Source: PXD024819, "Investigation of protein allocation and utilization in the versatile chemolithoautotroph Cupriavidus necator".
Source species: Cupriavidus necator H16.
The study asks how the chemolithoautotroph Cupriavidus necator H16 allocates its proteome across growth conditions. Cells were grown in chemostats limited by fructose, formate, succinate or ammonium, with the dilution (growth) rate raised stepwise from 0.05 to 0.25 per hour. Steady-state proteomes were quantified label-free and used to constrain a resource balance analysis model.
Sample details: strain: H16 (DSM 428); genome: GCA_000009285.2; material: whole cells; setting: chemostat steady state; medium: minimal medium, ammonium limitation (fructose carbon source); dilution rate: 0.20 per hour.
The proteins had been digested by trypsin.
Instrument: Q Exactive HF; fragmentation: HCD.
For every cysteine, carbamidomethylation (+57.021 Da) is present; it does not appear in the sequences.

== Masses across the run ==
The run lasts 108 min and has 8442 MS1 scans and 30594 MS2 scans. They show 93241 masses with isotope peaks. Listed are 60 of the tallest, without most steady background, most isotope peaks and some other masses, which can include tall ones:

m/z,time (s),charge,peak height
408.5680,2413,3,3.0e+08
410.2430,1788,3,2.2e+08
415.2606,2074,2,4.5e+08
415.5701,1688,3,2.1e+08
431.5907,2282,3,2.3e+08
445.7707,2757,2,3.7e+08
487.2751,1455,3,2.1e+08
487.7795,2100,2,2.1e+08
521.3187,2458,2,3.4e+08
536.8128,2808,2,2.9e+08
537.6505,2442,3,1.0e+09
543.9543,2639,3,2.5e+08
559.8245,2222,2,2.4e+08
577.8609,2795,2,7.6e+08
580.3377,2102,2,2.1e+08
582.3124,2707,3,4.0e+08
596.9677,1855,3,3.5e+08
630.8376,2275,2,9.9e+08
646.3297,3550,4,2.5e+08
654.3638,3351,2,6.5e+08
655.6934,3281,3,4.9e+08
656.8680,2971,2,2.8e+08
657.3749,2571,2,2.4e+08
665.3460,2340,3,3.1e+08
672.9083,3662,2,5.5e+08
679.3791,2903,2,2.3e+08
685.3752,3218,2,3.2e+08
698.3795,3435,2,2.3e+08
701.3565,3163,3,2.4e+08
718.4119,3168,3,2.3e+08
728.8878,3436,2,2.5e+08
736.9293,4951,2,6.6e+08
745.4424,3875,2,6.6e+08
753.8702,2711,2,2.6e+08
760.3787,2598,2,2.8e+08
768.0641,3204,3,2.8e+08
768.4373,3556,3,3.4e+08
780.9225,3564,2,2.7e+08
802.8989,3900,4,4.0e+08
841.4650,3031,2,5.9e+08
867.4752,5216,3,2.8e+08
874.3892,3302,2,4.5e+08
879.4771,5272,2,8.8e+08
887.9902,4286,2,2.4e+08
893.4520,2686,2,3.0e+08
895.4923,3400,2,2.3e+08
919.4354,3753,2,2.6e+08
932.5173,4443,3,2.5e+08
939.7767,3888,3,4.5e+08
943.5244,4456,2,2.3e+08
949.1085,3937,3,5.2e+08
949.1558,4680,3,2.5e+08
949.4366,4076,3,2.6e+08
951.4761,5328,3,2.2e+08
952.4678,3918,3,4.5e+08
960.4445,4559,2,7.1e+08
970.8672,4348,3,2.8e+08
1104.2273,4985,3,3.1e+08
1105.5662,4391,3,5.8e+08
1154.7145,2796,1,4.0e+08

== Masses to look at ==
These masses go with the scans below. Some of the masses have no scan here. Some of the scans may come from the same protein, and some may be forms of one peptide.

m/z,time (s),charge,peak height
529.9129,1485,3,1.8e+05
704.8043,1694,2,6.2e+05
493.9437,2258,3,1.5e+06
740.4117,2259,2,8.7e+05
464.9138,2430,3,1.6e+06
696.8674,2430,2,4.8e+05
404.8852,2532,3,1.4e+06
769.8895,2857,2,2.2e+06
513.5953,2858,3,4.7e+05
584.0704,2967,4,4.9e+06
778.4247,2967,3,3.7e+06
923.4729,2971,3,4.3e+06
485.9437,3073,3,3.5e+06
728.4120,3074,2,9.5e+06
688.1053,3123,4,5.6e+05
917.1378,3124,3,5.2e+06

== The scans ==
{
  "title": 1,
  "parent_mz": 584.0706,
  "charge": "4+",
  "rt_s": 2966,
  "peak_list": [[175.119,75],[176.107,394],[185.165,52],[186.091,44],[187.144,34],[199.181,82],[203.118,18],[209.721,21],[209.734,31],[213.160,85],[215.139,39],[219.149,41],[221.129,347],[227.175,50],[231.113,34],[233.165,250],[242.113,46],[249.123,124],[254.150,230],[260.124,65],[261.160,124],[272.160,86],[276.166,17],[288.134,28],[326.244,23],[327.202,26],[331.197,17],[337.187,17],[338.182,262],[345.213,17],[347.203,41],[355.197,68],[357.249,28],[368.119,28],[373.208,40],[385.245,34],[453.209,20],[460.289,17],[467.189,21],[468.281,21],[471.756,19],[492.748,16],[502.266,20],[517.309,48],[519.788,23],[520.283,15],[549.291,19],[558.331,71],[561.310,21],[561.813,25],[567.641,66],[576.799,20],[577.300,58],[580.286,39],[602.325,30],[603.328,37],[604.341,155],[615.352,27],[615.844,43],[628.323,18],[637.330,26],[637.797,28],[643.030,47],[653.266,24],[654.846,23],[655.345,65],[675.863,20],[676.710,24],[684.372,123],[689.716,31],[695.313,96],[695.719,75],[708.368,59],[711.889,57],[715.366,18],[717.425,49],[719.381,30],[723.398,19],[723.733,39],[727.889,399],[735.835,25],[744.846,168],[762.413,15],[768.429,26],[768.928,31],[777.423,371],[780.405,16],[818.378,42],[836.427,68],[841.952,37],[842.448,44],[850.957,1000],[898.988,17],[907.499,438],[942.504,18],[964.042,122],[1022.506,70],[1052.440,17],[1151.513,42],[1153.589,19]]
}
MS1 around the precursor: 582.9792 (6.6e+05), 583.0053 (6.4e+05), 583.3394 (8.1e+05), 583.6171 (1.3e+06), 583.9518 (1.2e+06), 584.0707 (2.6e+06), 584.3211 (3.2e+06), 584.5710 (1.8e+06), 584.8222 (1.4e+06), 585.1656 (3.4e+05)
What each peak is: 850.957 [y15++] | 907.499 [y16++] | 727.889 [y13++] | 777.423 [y14++] | 221.129 [a2] | 233.165 [int(IF-CO)] | 254.150 [int(GTL-H2O)] | 604.341 [y6] | 261.160 [int(IF)] | 249.123 [b2] | 684.372 [y12++] | 964.042 [y17++] | 272.160 [int(GTL)] | 199.181 [int(LI-CO)] | 695.719 [y19+++] | 175.119 [y1] | 558.331 [y10++] | 567.641 [y15+++] | 260.124 [int(TGT)] | 227.175 [int(LI)] | 717.425 [y7] | 517.309 [y5] | 643.030 [y17+++] | 242.113 [int(TGT-H2O)] | 842.448 [y15-NH3++] | 615.844 [y11++] | 347.203 [y3] | 373.208 [int(TGTL)] | 215.139 [int(TL)] | 841.952 [y15-H2O++] | 385.245 [int(GTLI)] | 187.144 [int(TL-CO)] | 231.113 [b2-H2O] | 719.381 [y13-NH3++] | 288.134 [b3-H2O] | 615.352 [b6-H2O] | 676.710 [y18+++] | 675.863 [y12-NH3++] | 502.266 [b5-H2O] | 898.988 [y16-NH3++] | 276.166 [y2] | 460.289 [y4] | 762.413 [b7-H2O]
Match: FTGTLIFVSHDRELISGLATR
Posterior probability: 99%
Protein: Probable ATP-binding protein YbiT (H16_A1921, Q0KAE9)

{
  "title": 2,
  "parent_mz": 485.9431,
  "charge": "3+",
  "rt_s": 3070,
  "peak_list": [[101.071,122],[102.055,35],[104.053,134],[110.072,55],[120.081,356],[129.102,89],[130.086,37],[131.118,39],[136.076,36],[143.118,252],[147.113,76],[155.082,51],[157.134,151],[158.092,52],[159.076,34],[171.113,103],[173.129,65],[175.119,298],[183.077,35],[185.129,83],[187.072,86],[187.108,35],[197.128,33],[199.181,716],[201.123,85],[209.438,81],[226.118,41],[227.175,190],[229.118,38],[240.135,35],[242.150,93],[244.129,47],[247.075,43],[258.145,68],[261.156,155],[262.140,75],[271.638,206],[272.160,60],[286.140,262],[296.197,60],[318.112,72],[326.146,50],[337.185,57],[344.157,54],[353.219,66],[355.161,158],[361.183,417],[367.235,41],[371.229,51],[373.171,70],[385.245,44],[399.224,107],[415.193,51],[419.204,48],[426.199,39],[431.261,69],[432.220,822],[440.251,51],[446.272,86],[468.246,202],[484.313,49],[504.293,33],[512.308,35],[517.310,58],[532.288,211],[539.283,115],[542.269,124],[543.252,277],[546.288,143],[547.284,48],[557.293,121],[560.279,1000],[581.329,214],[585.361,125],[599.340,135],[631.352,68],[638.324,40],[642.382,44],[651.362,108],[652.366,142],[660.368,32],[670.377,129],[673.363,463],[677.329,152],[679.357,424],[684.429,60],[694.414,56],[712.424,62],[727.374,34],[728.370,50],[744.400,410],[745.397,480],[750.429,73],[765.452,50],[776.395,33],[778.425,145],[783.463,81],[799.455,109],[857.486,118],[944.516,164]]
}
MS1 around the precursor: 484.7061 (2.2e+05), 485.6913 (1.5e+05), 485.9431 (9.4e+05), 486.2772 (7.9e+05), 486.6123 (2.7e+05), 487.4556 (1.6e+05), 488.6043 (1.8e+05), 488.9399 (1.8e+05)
What each peak is: 560.279 [y5] | 432.220 [y4] | 199.181 [a2] | 673.363 [y6] | 361.183 [y3] | 744.400 [y7] | 175.119 [y1] | 543.252 [y5-NH3] | 286.140 [int(IDG)] | 143.118 [int(GL-CO)] | 581.329 [b6-H2O] | 271.638 [y5-H2O++] | 227.175 [b2] | 944.516 [y9] | 157.134 [int(LA-CO)] | 599.340 [b6] | 542.269 [y5-H2O] | 101.071 [immonium Q] | 857.486 [y8] | 399.224 [b4] | 171.113 [int(GL)] | 242.150 [int(IQ)] | 187.072 [int(GE)] | 201.123 [int(LS)] | 185.129 [int(LA)] | 783.463 [b8] | 373.171 [int(DGLS)] | 258.145 [int(GLS)] | 173.129 [int(LS-CO)] | 712.424 [b7] | 684.429 [a7] | 272.160 [int(SLA)] | 337.185 [y6++] | 694.414 [b7-H2O] | 344.157 [y3-NH3] | 158.092 [y1-NH3] | 371.229 [a4] | 415.193 [y4-NH3] | 765.452 [b8-H2O] | 484.313 [a5] | 385.245 [int(LSLA)] | 229.118 [int(ID)] | 512.308 [b5] | 240.135 [int(GLS-H2O)] | 102.055 [immonium E] | 159.076 [int(GE-CO)] | 727.374 [y7-NH3]
Match: IIDGLSLAIQAGER
Posterior probability: 99%
Protein: Probable ATP-binding protein YbiT (H16_A1921, Q0KAE9)

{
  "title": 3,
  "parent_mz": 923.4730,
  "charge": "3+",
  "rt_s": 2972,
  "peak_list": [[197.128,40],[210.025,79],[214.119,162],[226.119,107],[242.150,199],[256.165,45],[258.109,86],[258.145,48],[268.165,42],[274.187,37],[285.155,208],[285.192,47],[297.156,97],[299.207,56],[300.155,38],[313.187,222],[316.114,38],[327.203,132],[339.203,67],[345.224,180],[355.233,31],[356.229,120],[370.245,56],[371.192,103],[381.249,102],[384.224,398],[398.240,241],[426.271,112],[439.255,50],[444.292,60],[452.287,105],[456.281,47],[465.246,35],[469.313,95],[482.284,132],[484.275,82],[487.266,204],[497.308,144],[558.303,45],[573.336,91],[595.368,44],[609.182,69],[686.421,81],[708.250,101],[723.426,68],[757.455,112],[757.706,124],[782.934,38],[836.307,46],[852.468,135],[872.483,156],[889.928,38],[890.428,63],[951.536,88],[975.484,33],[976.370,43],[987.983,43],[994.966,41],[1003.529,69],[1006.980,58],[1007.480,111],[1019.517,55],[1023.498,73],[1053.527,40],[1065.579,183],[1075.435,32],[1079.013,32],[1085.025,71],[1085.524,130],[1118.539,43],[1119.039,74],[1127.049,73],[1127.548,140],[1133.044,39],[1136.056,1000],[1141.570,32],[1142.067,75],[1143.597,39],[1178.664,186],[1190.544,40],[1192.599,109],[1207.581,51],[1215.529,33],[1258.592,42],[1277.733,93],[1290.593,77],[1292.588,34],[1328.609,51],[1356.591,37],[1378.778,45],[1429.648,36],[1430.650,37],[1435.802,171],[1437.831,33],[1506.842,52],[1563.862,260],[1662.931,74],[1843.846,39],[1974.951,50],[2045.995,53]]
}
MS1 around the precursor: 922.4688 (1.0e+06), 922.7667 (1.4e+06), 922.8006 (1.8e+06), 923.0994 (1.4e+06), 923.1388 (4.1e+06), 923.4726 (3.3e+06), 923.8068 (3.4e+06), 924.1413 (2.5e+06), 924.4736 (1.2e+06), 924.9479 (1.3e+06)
What each peak is: 487.266 [y4] | 1085.524 [y21++ 13C] | 1007.480 [y19++ 13C] | 371.192 [b4] | 258.109 [b3] | 484.275 [b5] | 1142.067 [y22++ 13C] | 1085.025 [y21++] | 1006.980 [y19++] | 456.281 [a5] | 558.303 [y5] | 1133.044 [y22-NH3++] | 1430.650 [y13 13C] | 1429.648 [y13] | 1292.588 [y12] | 1141.570 [y22++]
Match: AGELLLGVGIPTSQHQGTM(ox)SDVAPGWK picked at isotope +3
Posterior probability: 90%
Protein: Probable ATP-binding protein YbiT (H16_A1921, Q0KAE9)

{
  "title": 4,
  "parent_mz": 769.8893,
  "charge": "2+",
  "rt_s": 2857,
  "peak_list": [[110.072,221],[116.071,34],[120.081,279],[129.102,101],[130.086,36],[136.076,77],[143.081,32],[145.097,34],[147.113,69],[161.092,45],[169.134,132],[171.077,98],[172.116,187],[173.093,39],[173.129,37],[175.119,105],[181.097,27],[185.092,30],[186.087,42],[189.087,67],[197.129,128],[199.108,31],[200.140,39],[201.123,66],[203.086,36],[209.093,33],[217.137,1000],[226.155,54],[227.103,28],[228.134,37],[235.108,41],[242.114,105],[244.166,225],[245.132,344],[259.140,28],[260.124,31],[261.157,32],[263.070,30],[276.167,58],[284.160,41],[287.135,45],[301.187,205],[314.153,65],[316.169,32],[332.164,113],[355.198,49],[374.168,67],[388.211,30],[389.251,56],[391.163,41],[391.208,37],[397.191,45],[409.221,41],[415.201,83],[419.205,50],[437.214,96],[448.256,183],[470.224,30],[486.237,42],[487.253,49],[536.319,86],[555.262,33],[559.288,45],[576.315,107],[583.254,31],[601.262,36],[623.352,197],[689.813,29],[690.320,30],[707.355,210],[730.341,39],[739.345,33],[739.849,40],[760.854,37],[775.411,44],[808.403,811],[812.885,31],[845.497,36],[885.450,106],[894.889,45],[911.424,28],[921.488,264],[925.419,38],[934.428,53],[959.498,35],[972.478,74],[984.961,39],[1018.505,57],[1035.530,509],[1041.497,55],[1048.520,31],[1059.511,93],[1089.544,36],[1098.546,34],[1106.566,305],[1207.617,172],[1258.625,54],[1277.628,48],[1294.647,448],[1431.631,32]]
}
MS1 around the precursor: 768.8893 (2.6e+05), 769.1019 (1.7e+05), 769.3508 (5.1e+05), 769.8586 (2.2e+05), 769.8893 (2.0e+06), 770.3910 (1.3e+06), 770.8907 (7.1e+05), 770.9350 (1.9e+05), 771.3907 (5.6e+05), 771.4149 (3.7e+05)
What each peak is: 217.137 [a2] | 808.403 [y7] | 1035.530 [y9] | 1294.647 [y12] | 245.132 [b2] | 1106.566 [y10] | 120.081 [immonium F] | 921.488 [y8] | 244.166 [y2] | 707.355 [y6] | 301.187 [y3] | 448.256 [y4] | 1207.617 [y11] | 332.164 [b3] | 576.315 [y5] | 242.114 [int(STA-H2O)] | 129.102 [y1-H2O] | 171.077 [int(ST-H2O)] | 415.201 [b4-H2O] | 147.113 [y1] | 189.087 [int(ST)] | 374.168 [int(STAN)] | 201.123 [int(LS)] | 314.153 [b3-H2O] | 1018.505 [y9-NH3] | 226.155 [y2-H2O] | 1277.628 [y12-NH3] | 559.288 [y5-NH3] | 287.135 [int(TAN)] | 161.092 [int(ST-CO)] | 186.087 [int(AN)] | 486.237 [b5-H2O] | 284.160 [y3-NH3] | 200.140 [int(NI-CO)] | 173.093 [int(TA)] | 228.134 [int(NI)] | 173.129 [int(LS-CO)] | 1089.544 [y10-NH3] | 130.086 [y1-NH3] | 601.262 [b6-NH3] | 145.097 [int(TA-CO)] | 260.124 [int(STA)]
Match: MLSTANITMQFGPK
Posterior probability: 99%
Protein: Probable ATP-binding protein YbiT (H16_A1921, Q0KAE9)

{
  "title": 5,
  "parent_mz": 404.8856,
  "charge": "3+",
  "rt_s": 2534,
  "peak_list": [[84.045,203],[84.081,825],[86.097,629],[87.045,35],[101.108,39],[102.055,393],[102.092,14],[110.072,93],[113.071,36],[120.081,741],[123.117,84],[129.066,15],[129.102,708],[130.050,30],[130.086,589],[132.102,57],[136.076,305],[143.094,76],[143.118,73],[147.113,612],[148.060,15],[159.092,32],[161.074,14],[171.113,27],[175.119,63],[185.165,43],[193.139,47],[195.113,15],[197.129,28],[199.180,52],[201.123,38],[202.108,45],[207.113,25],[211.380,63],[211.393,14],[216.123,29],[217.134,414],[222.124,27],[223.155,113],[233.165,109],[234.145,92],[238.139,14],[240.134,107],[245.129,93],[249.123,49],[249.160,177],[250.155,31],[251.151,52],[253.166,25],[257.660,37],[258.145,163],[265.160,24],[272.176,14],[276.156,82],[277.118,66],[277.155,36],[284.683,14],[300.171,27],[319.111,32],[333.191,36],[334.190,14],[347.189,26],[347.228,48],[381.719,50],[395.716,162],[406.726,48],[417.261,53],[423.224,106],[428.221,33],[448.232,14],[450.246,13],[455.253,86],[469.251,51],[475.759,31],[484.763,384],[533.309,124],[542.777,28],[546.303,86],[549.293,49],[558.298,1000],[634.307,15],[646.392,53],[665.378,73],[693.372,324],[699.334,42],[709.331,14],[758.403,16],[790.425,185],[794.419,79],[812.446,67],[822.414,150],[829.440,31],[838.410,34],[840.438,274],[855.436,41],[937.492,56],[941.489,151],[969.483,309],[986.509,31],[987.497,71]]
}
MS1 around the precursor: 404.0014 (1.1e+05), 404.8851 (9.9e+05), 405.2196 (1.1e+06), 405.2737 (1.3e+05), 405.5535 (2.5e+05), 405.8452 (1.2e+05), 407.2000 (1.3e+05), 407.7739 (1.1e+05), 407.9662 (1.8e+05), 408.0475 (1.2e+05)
What each peak is: 558.298 [y8++] | 84.081 [immonium K-NH3] | 120.081 [immonium F] | 129.102 [y1-H2O] | 86.097 [immonium L/I] | 147.113 [y1] | 130.086 [y1-NH3] | 217.134 [a2] | 102.055 [immonium E] | 484.763 [y7++] | 84.045 [immonium E-H2O] | 790.425 [b6] | 258.145 [y2-H2O] | 395.716 [b6++] | 423.224 [y3] | 245.129 [b2] | 546.303 [int(IRFE)] | 276.156 [y2] | 277.118 [int(FE)] | 937.492 [b7] | 417.261 [int(FIR)] | 469.251 [b7++] | 549.293 [y8-H2O++] | 249.123 [int(FE-CO)] | 699.334 [y5] | 855.436 [y6] | 101.108 [immonium K] | 257.660 [b4++] | 838.410 [y6-NH3] | 428.221 [y6++] | 475.759 [y7-H2O++]
Match: PFIRFEFEK
Posterior probability: 99%
Protein: Probable ATP-binding protein YbiT (H16_A1921, Q0KAE9)

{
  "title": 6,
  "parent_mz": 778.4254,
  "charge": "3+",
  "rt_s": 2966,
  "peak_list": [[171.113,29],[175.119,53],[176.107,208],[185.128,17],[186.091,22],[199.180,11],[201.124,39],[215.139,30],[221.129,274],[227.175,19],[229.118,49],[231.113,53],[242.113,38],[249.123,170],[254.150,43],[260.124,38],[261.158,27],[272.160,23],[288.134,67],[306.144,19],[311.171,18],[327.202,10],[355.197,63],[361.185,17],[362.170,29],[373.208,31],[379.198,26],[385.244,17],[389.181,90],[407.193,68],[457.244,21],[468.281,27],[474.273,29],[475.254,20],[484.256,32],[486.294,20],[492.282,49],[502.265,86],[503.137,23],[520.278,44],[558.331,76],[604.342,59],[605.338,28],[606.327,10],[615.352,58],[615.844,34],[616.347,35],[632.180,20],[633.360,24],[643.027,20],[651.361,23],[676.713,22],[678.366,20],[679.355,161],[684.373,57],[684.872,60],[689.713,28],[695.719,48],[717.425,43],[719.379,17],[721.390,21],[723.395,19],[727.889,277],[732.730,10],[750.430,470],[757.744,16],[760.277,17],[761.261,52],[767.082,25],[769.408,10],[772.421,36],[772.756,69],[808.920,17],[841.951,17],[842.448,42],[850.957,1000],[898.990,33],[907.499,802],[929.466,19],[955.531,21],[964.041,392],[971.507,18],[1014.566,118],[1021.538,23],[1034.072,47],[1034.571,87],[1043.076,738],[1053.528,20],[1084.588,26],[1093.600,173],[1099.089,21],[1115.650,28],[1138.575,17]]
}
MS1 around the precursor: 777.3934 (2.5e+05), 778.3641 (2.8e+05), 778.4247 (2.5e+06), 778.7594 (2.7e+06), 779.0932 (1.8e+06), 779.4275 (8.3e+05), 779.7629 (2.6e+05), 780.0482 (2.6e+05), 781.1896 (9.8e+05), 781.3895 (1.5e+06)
The same neutral mass as scan 1, at another charge and at about the same time. The peaks in common include that scan's y11++, y12++, y13++, y15++, y16++, y17++, y18+++ and y19+++.
What each peak is: 850.957 [y15++] | 907.499 [y16++] | 1043.076 [y19++] | 964.041 [y17++] | 727.889 [y13++] | 221.129 [a2] | 1093.600 [y20++] | 249.123 [b2] | 1014.566 [y18++] | 389.181 [b4-H2O] | 1034.571 [y19-NH3++] | 502.265 [b5-H2O] | 558.331 [y10++] | 772.756 [prec-NH3+++] | 407.193 [b4] | 288.134 [b3-H2O] | 684.872 [y12++ 13C] | 604.342 [y6] | 615.352 [b6-H2O] | 684.373 [y12++] | 175.119 [y1] | 231.113 [b2-H2O] | 492.282 [a5] | 695.719 [y19+++] | 1034.072 [y19-H2O++] | 520.278 [b5] | 254.150 [int(GTL-H2O)] | 717.425 [y7] | 842.448 [y15-NH3++] | 201.124 [int(IS)] | 242.113 [int(TGT-H2O)] | 260.124 [int(TGT)] | 772.421 [prec-H2O+++] | 616.347 [y11++ 13C] | 615.844 [y11++] | 898.990 [y16-NH3++] | 373.208 [int(TGTL)] | 215.139 [int(TL)] | 171.113 [int(GL)] | 1115.650 [y10] | 261.158 [int(IF)] | 379.198 [a4] | 1084.588 [y20-H2O++] | 633.360 [b6] | 272.160 [int(GTL)] | 676.713 [y18+++] | 955.531 [y17-NH3++] | 227.175 [int(LI)] | 306.144 [b3] | 385.244 [int(GTLI)] | 841.951 [y15-H2O++] | 719.379 [y13-NH3++] | 808.920 [b14++] | 185.128 [int(LA)] | 199.180 [int(LI-CO)]
Match: FTGTLIFVSHDRELISGLATR
Posterior probability: 99%
Protein: Probable ATP-binding protein YbiT (H16_A1921, Q0KAE9)

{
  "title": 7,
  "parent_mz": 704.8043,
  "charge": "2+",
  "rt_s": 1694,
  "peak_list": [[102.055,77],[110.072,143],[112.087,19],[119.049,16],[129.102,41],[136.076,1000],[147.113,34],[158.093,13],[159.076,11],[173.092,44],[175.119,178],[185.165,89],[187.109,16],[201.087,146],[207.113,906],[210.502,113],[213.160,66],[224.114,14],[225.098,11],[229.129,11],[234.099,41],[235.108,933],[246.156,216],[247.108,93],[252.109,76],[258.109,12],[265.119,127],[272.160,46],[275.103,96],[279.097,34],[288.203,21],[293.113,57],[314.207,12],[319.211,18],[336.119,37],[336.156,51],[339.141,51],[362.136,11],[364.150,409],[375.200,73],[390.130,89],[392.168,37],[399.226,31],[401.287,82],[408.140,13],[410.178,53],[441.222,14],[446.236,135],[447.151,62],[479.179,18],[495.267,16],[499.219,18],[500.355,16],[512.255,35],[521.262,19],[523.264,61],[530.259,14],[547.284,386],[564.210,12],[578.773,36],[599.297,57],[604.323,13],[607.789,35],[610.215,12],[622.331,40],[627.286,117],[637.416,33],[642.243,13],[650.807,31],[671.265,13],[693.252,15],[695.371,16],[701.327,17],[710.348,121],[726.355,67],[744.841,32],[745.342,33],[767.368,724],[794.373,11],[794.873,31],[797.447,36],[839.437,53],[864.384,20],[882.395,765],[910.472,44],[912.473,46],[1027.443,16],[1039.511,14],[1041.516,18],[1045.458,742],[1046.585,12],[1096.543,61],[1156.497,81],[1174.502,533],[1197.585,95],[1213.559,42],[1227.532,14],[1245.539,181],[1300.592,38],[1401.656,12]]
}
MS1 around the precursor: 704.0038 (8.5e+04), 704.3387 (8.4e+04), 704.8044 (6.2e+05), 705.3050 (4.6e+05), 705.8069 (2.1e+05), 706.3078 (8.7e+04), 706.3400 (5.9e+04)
What each peak is: 136.076 [immonium Y] | 235.108 [b2] | 207.113 [a2] | 882.395 [y8] | 1045.458 [y9] | 767.368 [y7] | 1174.502 [y10] | 364.150 [b3] | 547.284 [y5] | 246.156 [y2] | 1245.539 [y11] | 175.119 [y1] | 201.087 [int(AE)] | 446.236 [y4] | 265.119 [int(YT)] | 710.348 [y6] | 275.103 [int(EY-H2O)] | 247.108 [int(YT-H2O)] | 390.130 [int(EYD-H2O)] | 1156.497 [y10-H2O] | 102.055 [immonium E] | 375.200 [y3] | 293.113 [int(EY)] | 336.156 [a3] | 173.092 [int(TA)] | 336.119 [int(YDG)] | 279.097 [int(YD)] | 864.384 [y8-H2O] | 112.087 [immonium R-NH3] | 479.179 [int(AEYD)] | 1027.443 [y9-H2O] | 530.259 [y5-NH3] | 1227.532 [y11-H2O] | 408.140 [int(EYD)] | 158.093 [y1-NH3] | 642.243 [b5] | 229.129 [y2-NH3]
Match: YAEYDGYTAEAR
Posterior probability: 99%
Protein: Probable ATP-binding protein YbiT (H16_A1921, Q0KAE9)

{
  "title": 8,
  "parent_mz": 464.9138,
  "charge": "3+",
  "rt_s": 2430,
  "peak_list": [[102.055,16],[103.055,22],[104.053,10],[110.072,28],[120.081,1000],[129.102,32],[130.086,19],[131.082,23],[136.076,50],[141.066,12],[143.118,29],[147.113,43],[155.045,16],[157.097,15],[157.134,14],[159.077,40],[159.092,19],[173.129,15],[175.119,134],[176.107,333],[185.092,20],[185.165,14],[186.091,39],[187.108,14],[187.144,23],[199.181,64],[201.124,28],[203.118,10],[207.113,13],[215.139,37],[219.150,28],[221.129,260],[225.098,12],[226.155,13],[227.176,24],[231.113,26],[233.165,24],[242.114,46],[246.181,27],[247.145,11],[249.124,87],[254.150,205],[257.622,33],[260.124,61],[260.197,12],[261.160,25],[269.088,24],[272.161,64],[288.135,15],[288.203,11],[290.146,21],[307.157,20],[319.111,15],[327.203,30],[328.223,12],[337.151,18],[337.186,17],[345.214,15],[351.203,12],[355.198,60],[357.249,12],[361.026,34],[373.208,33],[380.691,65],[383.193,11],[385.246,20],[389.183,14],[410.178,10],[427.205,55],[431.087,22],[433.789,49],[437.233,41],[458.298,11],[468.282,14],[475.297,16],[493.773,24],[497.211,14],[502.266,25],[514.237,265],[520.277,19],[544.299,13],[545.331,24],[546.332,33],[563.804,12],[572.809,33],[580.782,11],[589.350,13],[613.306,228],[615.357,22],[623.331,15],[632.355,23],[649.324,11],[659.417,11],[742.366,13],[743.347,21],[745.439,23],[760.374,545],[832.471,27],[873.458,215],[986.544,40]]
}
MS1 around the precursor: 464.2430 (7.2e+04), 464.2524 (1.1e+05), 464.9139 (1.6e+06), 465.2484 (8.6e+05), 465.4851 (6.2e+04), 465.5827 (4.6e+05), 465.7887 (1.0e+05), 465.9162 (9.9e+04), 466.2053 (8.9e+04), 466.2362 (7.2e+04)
Compared with scan 1, the neutral mass is about 940.53 Da lighter. The peaks in common include scan 1's b2 and y1. Moved by the same mass, divided by the ion's charge: that scan's y13++ to 257.622 (y4++ here), y14++ to 307.157 (y5++ here), y15++ to 380.691 (y6++ here), y16++ to 437.233 (y7++ here), y17++ to 493.773 (y8++ here).
What each peak is: 120.081 [immonium F] | 760.374 [y6] | 514.237 [y4] | 221.129 [a2] | 613.306 [y5] | 873.458 [y7] | 254.150 [int(GTL-H2O)] | 175.119 [y1] | 249.124 [b2] | 380.691 [y6++] | 199.181 [int(LI-CO)] | 272.161 [int(GTL)] | 260.124 [int(TGT)] | 427.205 [y3] | 242.114 [int(TGT-H2O)] | 437.233 [y7++] | 159.077 [int(TG)] | 986.544 [y8] | 215.139 [int(TL)] | 373.208 [int(TGTL)] | 257.622 [y4++] | 572.809 [y10++] | 110.072 [immonium H] | 219.150 [int(FV-CO)] | 231.113 [b2-H2O] | 261.160 [int(IF)] | 502.266 [b5-H2O] | 493.773 [y8++] | 227.176 [int(LI)] | 233.165 [int(IF-CO)] | 131.082 [int(TG-CO)] | 187.144 [int(TL-CO)] | 615.357 [b6-H2O] | 290.146 [y2] | 743.347 [y6-NH3] | 385.246 [int(GTLI)] | 307.157 [y5++] | 520.277 [b5] | 288.135 [b3-H2O] | 623.331 [y11++] | 497.211 [y4-NH3] | 187.108 [int(VS)] | 389.183 [b4-H2O] | 742.366 [y6-H2O] | 544.299 [y9++] | 225.098 [int(SH)] | 141.066 [int(TG-H2O)] | 328.223 [int(TLI)] | 563.804 [y10-H2O++] | 247.145 [int(FV)] | 410.178 [y3-NH3]
Match: FTGTLIFVSHDR
Posterior probability: 99%
Protein: Probable ATP-binding protein YbiT (H16_A1921, Q0KAE9)

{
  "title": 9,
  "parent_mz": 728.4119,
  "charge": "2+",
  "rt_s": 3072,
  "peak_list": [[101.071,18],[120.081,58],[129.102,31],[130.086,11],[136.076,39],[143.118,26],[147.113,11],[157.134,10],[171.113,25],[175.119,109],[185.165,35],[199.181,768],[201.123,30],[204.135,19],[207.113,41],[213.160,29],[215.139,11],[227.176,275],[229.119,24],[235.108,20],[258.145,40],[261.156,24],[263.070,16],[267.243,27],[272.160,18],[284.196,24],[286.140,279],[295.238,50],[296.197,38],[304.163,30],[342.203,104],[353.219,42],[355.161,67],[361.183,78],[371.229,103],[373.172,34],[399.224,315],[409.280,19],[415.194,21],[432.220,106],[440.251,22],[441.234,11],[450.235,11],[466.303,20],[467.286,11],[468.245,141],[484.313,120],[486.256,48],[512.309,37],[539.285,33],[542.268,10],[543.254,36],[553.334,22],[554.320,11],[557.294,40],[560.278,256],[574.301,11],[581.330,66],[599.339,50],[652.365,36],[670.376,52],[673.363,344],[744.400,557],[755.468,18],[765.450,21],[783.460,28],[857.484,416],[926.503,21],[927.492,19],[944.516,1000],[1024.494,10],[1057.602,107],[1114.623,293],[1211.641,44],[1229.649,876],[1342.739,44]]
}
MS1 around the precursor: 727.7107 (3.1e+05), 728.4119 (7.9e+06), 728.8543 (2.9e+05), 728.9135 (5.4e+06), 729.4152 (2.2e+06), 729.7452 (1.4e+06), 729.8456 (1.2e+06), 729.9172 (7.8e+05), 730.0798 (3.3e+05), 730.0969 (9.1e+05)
The same neutral mass as scan 2, in a different charge state and at about the same time. The peaks in common include that scan's y1, y3, y4, y5, y6, y7, y8 and y9.
What each peak is: 944.516 [y9] | 1229.649 [y12] | 199.181 [a2] | 744.400 [y7] | 857.484 [y8] | 673.363 [y6] | 399.224 [b4] | 1114.623 [y11] | 286.140 [int(IDG)] | 227.176 [b2] | 560.278 [y5] | 484.313 [a5] | 175.119 [y1] | 1057.602 [y10] | 432.220 [y4] | 342.203 [b3] | 371.229 [a4] | 361.183 [y3] | 581.330 [b6-H2O] | 599.339 [b6] | 1342.739 [y13] | 1211.641 [y12-H2O] | 258.145 [int(GLS)] | 512.309 [b5] | 543.254 [y5-NH3] | 373.172 [int(DGLS)] | 201.123 [int(LS)] | 304.163 [y2] | 783.460 [b8] | 143.118 [int(GL-CO)] | 171.113 [int(GL)] | 229.119 [int(ID)] | 415.194 [y4-NH3] | 765.450 [b8-H2O] | 926.503 [y9-H2O] | 927.492 [y9-NH3] | 755.468 [a8] | 101.071 [immonium Q] | 272.160 [int(SLA)] | 542.268 [y5-H2O]
Match: IIDGLSLAIQAGER
Posterior probability: 99%
Protein: Probable ATP-binding protein YbiT (H16_A1921, Q0KAE9)

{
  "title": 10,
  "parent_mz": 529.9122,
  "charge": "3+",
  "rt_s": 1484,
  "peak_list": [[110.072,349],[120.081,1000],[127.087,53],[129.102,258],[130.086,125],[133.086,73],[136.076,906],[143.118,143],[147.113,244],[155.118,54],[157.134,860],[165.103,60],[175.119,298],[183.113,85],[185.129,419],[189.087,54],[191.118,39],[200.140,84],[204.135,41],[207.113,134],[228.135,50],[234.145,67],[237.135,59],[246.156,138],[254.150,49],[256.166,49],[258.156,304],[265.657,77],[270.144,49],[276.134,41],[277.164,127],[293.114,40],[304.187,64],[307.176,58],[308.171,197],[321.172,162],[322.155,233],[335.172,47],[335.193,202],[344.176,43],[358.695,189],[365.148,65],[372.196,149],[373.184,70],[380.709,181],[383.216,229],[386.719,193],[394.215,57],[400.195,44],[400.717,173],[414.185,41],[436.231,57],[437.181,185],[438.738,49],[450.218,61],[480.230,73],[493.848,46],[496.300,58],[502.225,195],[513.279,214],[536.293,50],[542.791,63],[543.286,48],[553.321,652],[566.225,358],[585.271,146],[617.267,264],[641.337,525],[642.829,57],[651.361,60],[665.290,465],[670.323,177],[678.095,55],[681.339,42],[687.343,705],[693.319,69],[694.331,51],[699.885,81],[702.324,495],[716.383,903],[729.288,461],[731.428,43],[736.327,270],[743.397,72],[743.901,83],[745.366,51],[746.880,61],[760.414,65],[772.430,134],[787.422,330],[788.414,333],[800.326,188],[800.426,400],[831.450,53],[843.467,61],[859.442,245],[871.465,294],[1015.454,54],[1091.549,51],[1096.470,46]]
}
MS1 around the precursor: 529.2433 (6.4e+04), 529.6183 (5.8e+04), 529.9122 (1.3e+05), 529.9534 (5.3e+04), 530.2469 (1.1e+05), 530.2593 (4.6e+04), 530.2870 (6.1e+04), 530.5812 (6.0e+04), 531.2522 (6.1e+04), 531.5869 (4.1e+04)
What each peak is: 120.081 [immonium F] | 136.076 [immonium Y] | 641.337 [b5] | 665.290 [y5-CH4SO] | 729.288 [y5] | 566.225 [y4] | 258.156 [y2-CH4SO] | 175.119 [y1] | 736.327 [y6-CH4SO] | 859.442 [b7] | 322.155 [y2] | 513.279 [b4] | 502.225 [y4-CH4SO] | 800.326 [y6] | 437.181 [y3] | 321.172 [b5++] | 373.184 [y3-CH4SO] | 365.148 [y5++] | 831.450 [a7] | 127.087 [b2-NH3++] | 400.195 [int(RQD)] | 191.118 [b3-NH3++]
Match: LRQDQFAYEDM(ox)R
Posterior probability: 99%
Protein: Probable ATP-binding protein YbiT (H16_A1921, Q0KAE9)

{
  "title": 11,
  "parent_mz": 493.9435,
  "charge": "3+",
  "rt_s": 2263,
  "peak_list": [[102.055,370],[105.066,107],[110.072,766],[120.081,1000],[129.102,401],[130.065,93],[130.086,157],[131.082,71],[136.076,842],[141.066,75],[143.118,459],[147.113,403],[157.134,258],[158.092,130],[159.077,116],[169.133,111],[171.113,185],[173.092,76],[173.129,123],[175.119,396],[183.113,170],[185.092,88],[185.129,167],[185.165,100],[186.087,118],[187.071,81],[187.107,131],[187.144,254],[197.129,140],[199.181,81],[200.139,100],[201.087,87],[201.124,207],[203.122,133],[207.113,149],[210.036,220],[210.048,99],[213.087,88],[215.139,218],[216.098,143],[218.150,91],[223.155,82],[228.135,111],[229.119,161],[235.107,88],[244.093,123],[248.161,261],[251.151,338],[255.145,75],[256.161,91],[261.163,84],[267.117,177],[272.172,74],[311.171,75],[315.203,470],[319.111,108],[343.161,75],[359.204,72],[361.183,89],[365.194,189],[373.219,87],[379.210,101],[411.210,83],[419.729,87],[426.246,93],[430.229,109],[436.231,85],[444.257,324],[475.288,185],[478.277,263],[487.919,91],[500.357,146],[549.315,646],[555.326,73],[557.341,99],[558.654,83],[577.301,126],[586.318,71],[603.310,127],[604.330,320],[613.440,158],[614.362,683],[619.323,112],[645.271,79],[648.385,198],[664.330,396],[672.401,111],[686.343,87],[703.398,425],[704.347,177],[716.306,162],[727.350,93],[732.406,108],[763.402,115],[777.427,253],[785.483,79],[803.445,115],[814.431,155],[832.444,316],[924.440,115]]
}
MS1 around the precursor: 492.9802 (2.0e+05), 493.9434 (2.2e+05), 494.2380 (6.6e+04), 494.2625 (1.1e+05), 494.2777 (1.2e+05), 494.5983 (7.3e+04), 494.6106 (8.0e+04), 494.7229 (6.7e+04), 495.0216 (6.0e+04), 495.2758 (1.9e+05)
What each peak is: 110.072 [immonium H] | 549.315 [b5] | 703.398 [y6] | 147.113 [y1] | 129.102 [y1-H2O] | 102.055 [immonium E] | 251.151 [b2] | 604.330 [y5] | 832.444 [y7] | 478.277 [b4] | 248.161 [y2] | 777.427 [b7] | 648.385 [b6] | 365.194 [b3] | 475.288 [y4] | 130.086 [y1-NH3] | 814.431 [y7-H2O] | 436.231 [int(HNLA)] | 223.155 [a2] | 343.161 [int(VEN)] | 586.318 [y5-H2O]
Match: LHNLAVEVENITK
Posterior probability: 99%
Protein: Probable ATP-binding protein YbiT (H16_A1921, Q0KAE9)

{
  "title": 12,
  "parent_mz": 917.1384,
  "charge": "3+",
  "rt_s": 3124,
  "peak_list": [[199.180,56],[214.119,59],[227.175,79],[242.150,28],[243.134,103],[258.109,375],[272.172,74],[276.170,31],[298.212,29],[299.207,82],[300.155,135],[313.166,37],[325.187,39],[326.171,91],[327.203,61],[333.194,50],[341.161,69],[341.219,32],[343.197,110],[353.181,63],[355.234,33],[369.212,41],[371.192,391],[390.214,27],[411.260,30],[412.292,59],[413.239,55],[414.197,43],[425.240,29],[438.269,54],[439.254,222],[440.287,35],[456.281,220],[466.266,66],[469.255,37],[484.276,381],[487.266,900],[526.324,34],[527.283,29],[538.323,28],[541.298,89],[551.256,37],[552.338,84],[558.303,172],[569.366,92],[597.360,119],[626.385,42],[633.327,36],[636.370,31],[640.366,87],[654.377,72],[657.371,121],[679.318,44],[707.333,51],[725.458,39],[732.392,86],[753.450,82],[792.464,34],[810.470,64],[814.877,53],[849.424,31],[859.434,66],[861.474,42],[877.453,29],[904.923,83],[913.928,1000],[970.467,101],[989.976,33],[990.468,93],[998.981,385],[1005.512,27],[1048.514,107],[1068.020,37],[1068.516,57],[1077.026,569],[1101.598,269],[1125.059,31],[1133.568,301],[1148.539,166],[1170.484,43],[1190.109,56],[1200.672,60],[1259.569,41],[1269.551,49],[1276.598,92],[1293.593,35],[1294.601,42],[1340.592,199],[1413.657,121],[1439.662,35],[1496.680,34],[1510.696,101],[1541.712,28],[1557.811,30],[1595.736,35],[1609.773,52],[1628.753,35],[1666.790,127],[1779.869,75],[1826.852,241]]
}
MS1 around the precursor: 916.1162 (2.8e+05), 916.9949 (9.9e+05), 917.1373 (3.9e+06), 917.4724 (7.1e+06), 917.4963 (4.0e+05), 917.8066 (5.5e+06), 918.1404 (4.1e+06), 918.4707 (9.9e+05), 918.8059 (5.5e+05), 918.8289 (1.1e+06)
What each peak is: 913.928 [y17++] | 487.266 [y4] | 1077.026 [y21++] | 371.192 [b4] | 998.981 [y19++] | 484.276 [b5] | 258.109 [b3] | 1133.568 [y22++] | 1826.852 [y17] | 456.281 [a5] | 558.303 [y5] | 1148.539 [y11] | 300.155 [int(GEL)] | 657.371 [y6] | 1413.657 [y13] | 597.360 [b6] | 343.197 [a4] | 1048.514 [y20++] | 243.134 [int(EL)] | 970.467 [y18++] | 990.468 [y9] | 569.366 [a6] | 1276.598 [y12] | 904.923 [y17-H2O++] | 753.450 [b8] | 227.175 [int(LL)] | 654.377 [b7] | 341.161 [int(PGW)] | 466.266 [b5-H2O] | 859.434 [y8] | 810.470 [b9] | 353.181 [b4-H2O] | 327.203 [int(LGVG)] | 214.119 [int(GVG)] | 1068.516 [y21-NH3++] | 199.180 [int(LL-CO)] | 1190.109 [y23++] | 413.239 [int(GELL)] | 814.877 [y15++] | 707.333 [y13++] | 333.194 [y2] | 679.318 [int(PTSQHQ)] | 414.197 [int(PTSQ)] | 626.385 [a7] | 1259.569 [y12-NH3] | 369.212 [int(GIPT)] | 725.458 [a8] | 325.187 [int(VAPG)] | 469.255 [y4-H2O] | 1068.020 [y21-H2O++] | 551.256 [int(PTSQH)] | 1628.753 [y15] | 792.464 [b9-H2O] | 989.976 [y19-H2O++] | 636.370 [b7-H2O] | 1125.059 [y22-NH3++] | 1541.712 [y14] | 390.214 [y3]
Match: AGELLLGVGIPTSQHQGTMSDVAPGWK
Posterior probability: 99%
Protein: Probable ATP-binding protein YbiT (H16_A1921, Q0KAE9)

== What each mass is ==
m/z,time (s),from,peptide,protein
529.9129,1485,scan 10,LRQDQFAYEDM(ox)R,Probable ATP-binding protein YbiT (Q0KAE9)
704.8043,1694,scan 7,YAEYDGYTAEAR,Probable ATP-binding protein YbiT (Q0KAE9)
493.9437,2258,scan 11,LHNLAVEVENITK,Probable ATP-binding protein YbiT (Q0KAE9)
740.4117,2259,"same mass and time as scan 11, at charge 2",LHNLAVEVENITK,Probable ATP-binding protein YbiT (Q0KAE9)
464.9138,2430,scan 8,FTGTLIFVSHDR,Probable ATP-binding protein YbiT (Q0KAE9)
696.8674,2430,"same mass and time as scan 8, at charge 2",FTGTLIFVSHDR,Probable ATP-binding protein YbiT (Q0KAE9)
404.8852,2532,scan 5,PFIRFEFEK,Probable ATP-binding protein YbiT (Q0KAE9)
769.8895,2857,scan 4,MLSTANITMQFGPK,Probable ATP-binding protein YbiT (Q0KAE9)
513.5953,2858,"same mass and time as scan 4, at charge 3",MLSTANITMQFGPK,Probable ATP-binding protein YbiT (Q0KAE9)
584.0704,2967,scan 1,FTGTLIFVSHDRELISGLATR,Probable ATP-binding protein YbiT (Q0KAE9)
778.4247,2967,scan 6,FTGTLIFVSHDRELISGLATR,Probable ATP-binding protein YbiT (Q0KAE9)
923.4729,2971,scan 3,AGELLLGVGIPTSQHQGTM(ox)SDVAPGWK picked at isotope +3,Probable ATP-binding protein YbiT (Q0KAE9)
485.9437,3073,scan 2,IIDGLSLAIQAGER,Probable ATP-binding protein YbiT (Q0KAE9)
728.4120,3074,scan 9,IIDGLSLAIQAGER,Probable ATP-binding protein YbiT (Q0KAE9)
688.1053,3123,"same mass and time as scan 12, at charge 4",AGELLLGVGIPTSQHQGTMSDVAPGWK,Probable ATP-binding protein YbiT (Q0KAE9)
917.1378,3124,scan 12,AGELLLGVGIPTSQHQGTMSDVAPGWK,Probable ATP-binding protein YbiT (Q0KAE9)

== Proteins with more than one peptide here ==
- Scans 1, 2, 3, 4, 5, 6, 7, 8, 9, 10, 11 and 12: 9 peptides of Probable ATP-binding protein YbiT (H16_A1921, Q0KAE9). These scans cover residues 1-14, 69-80, 123-161, 305-313, 315-327, 333-346 and 492-512 of its 540 residues.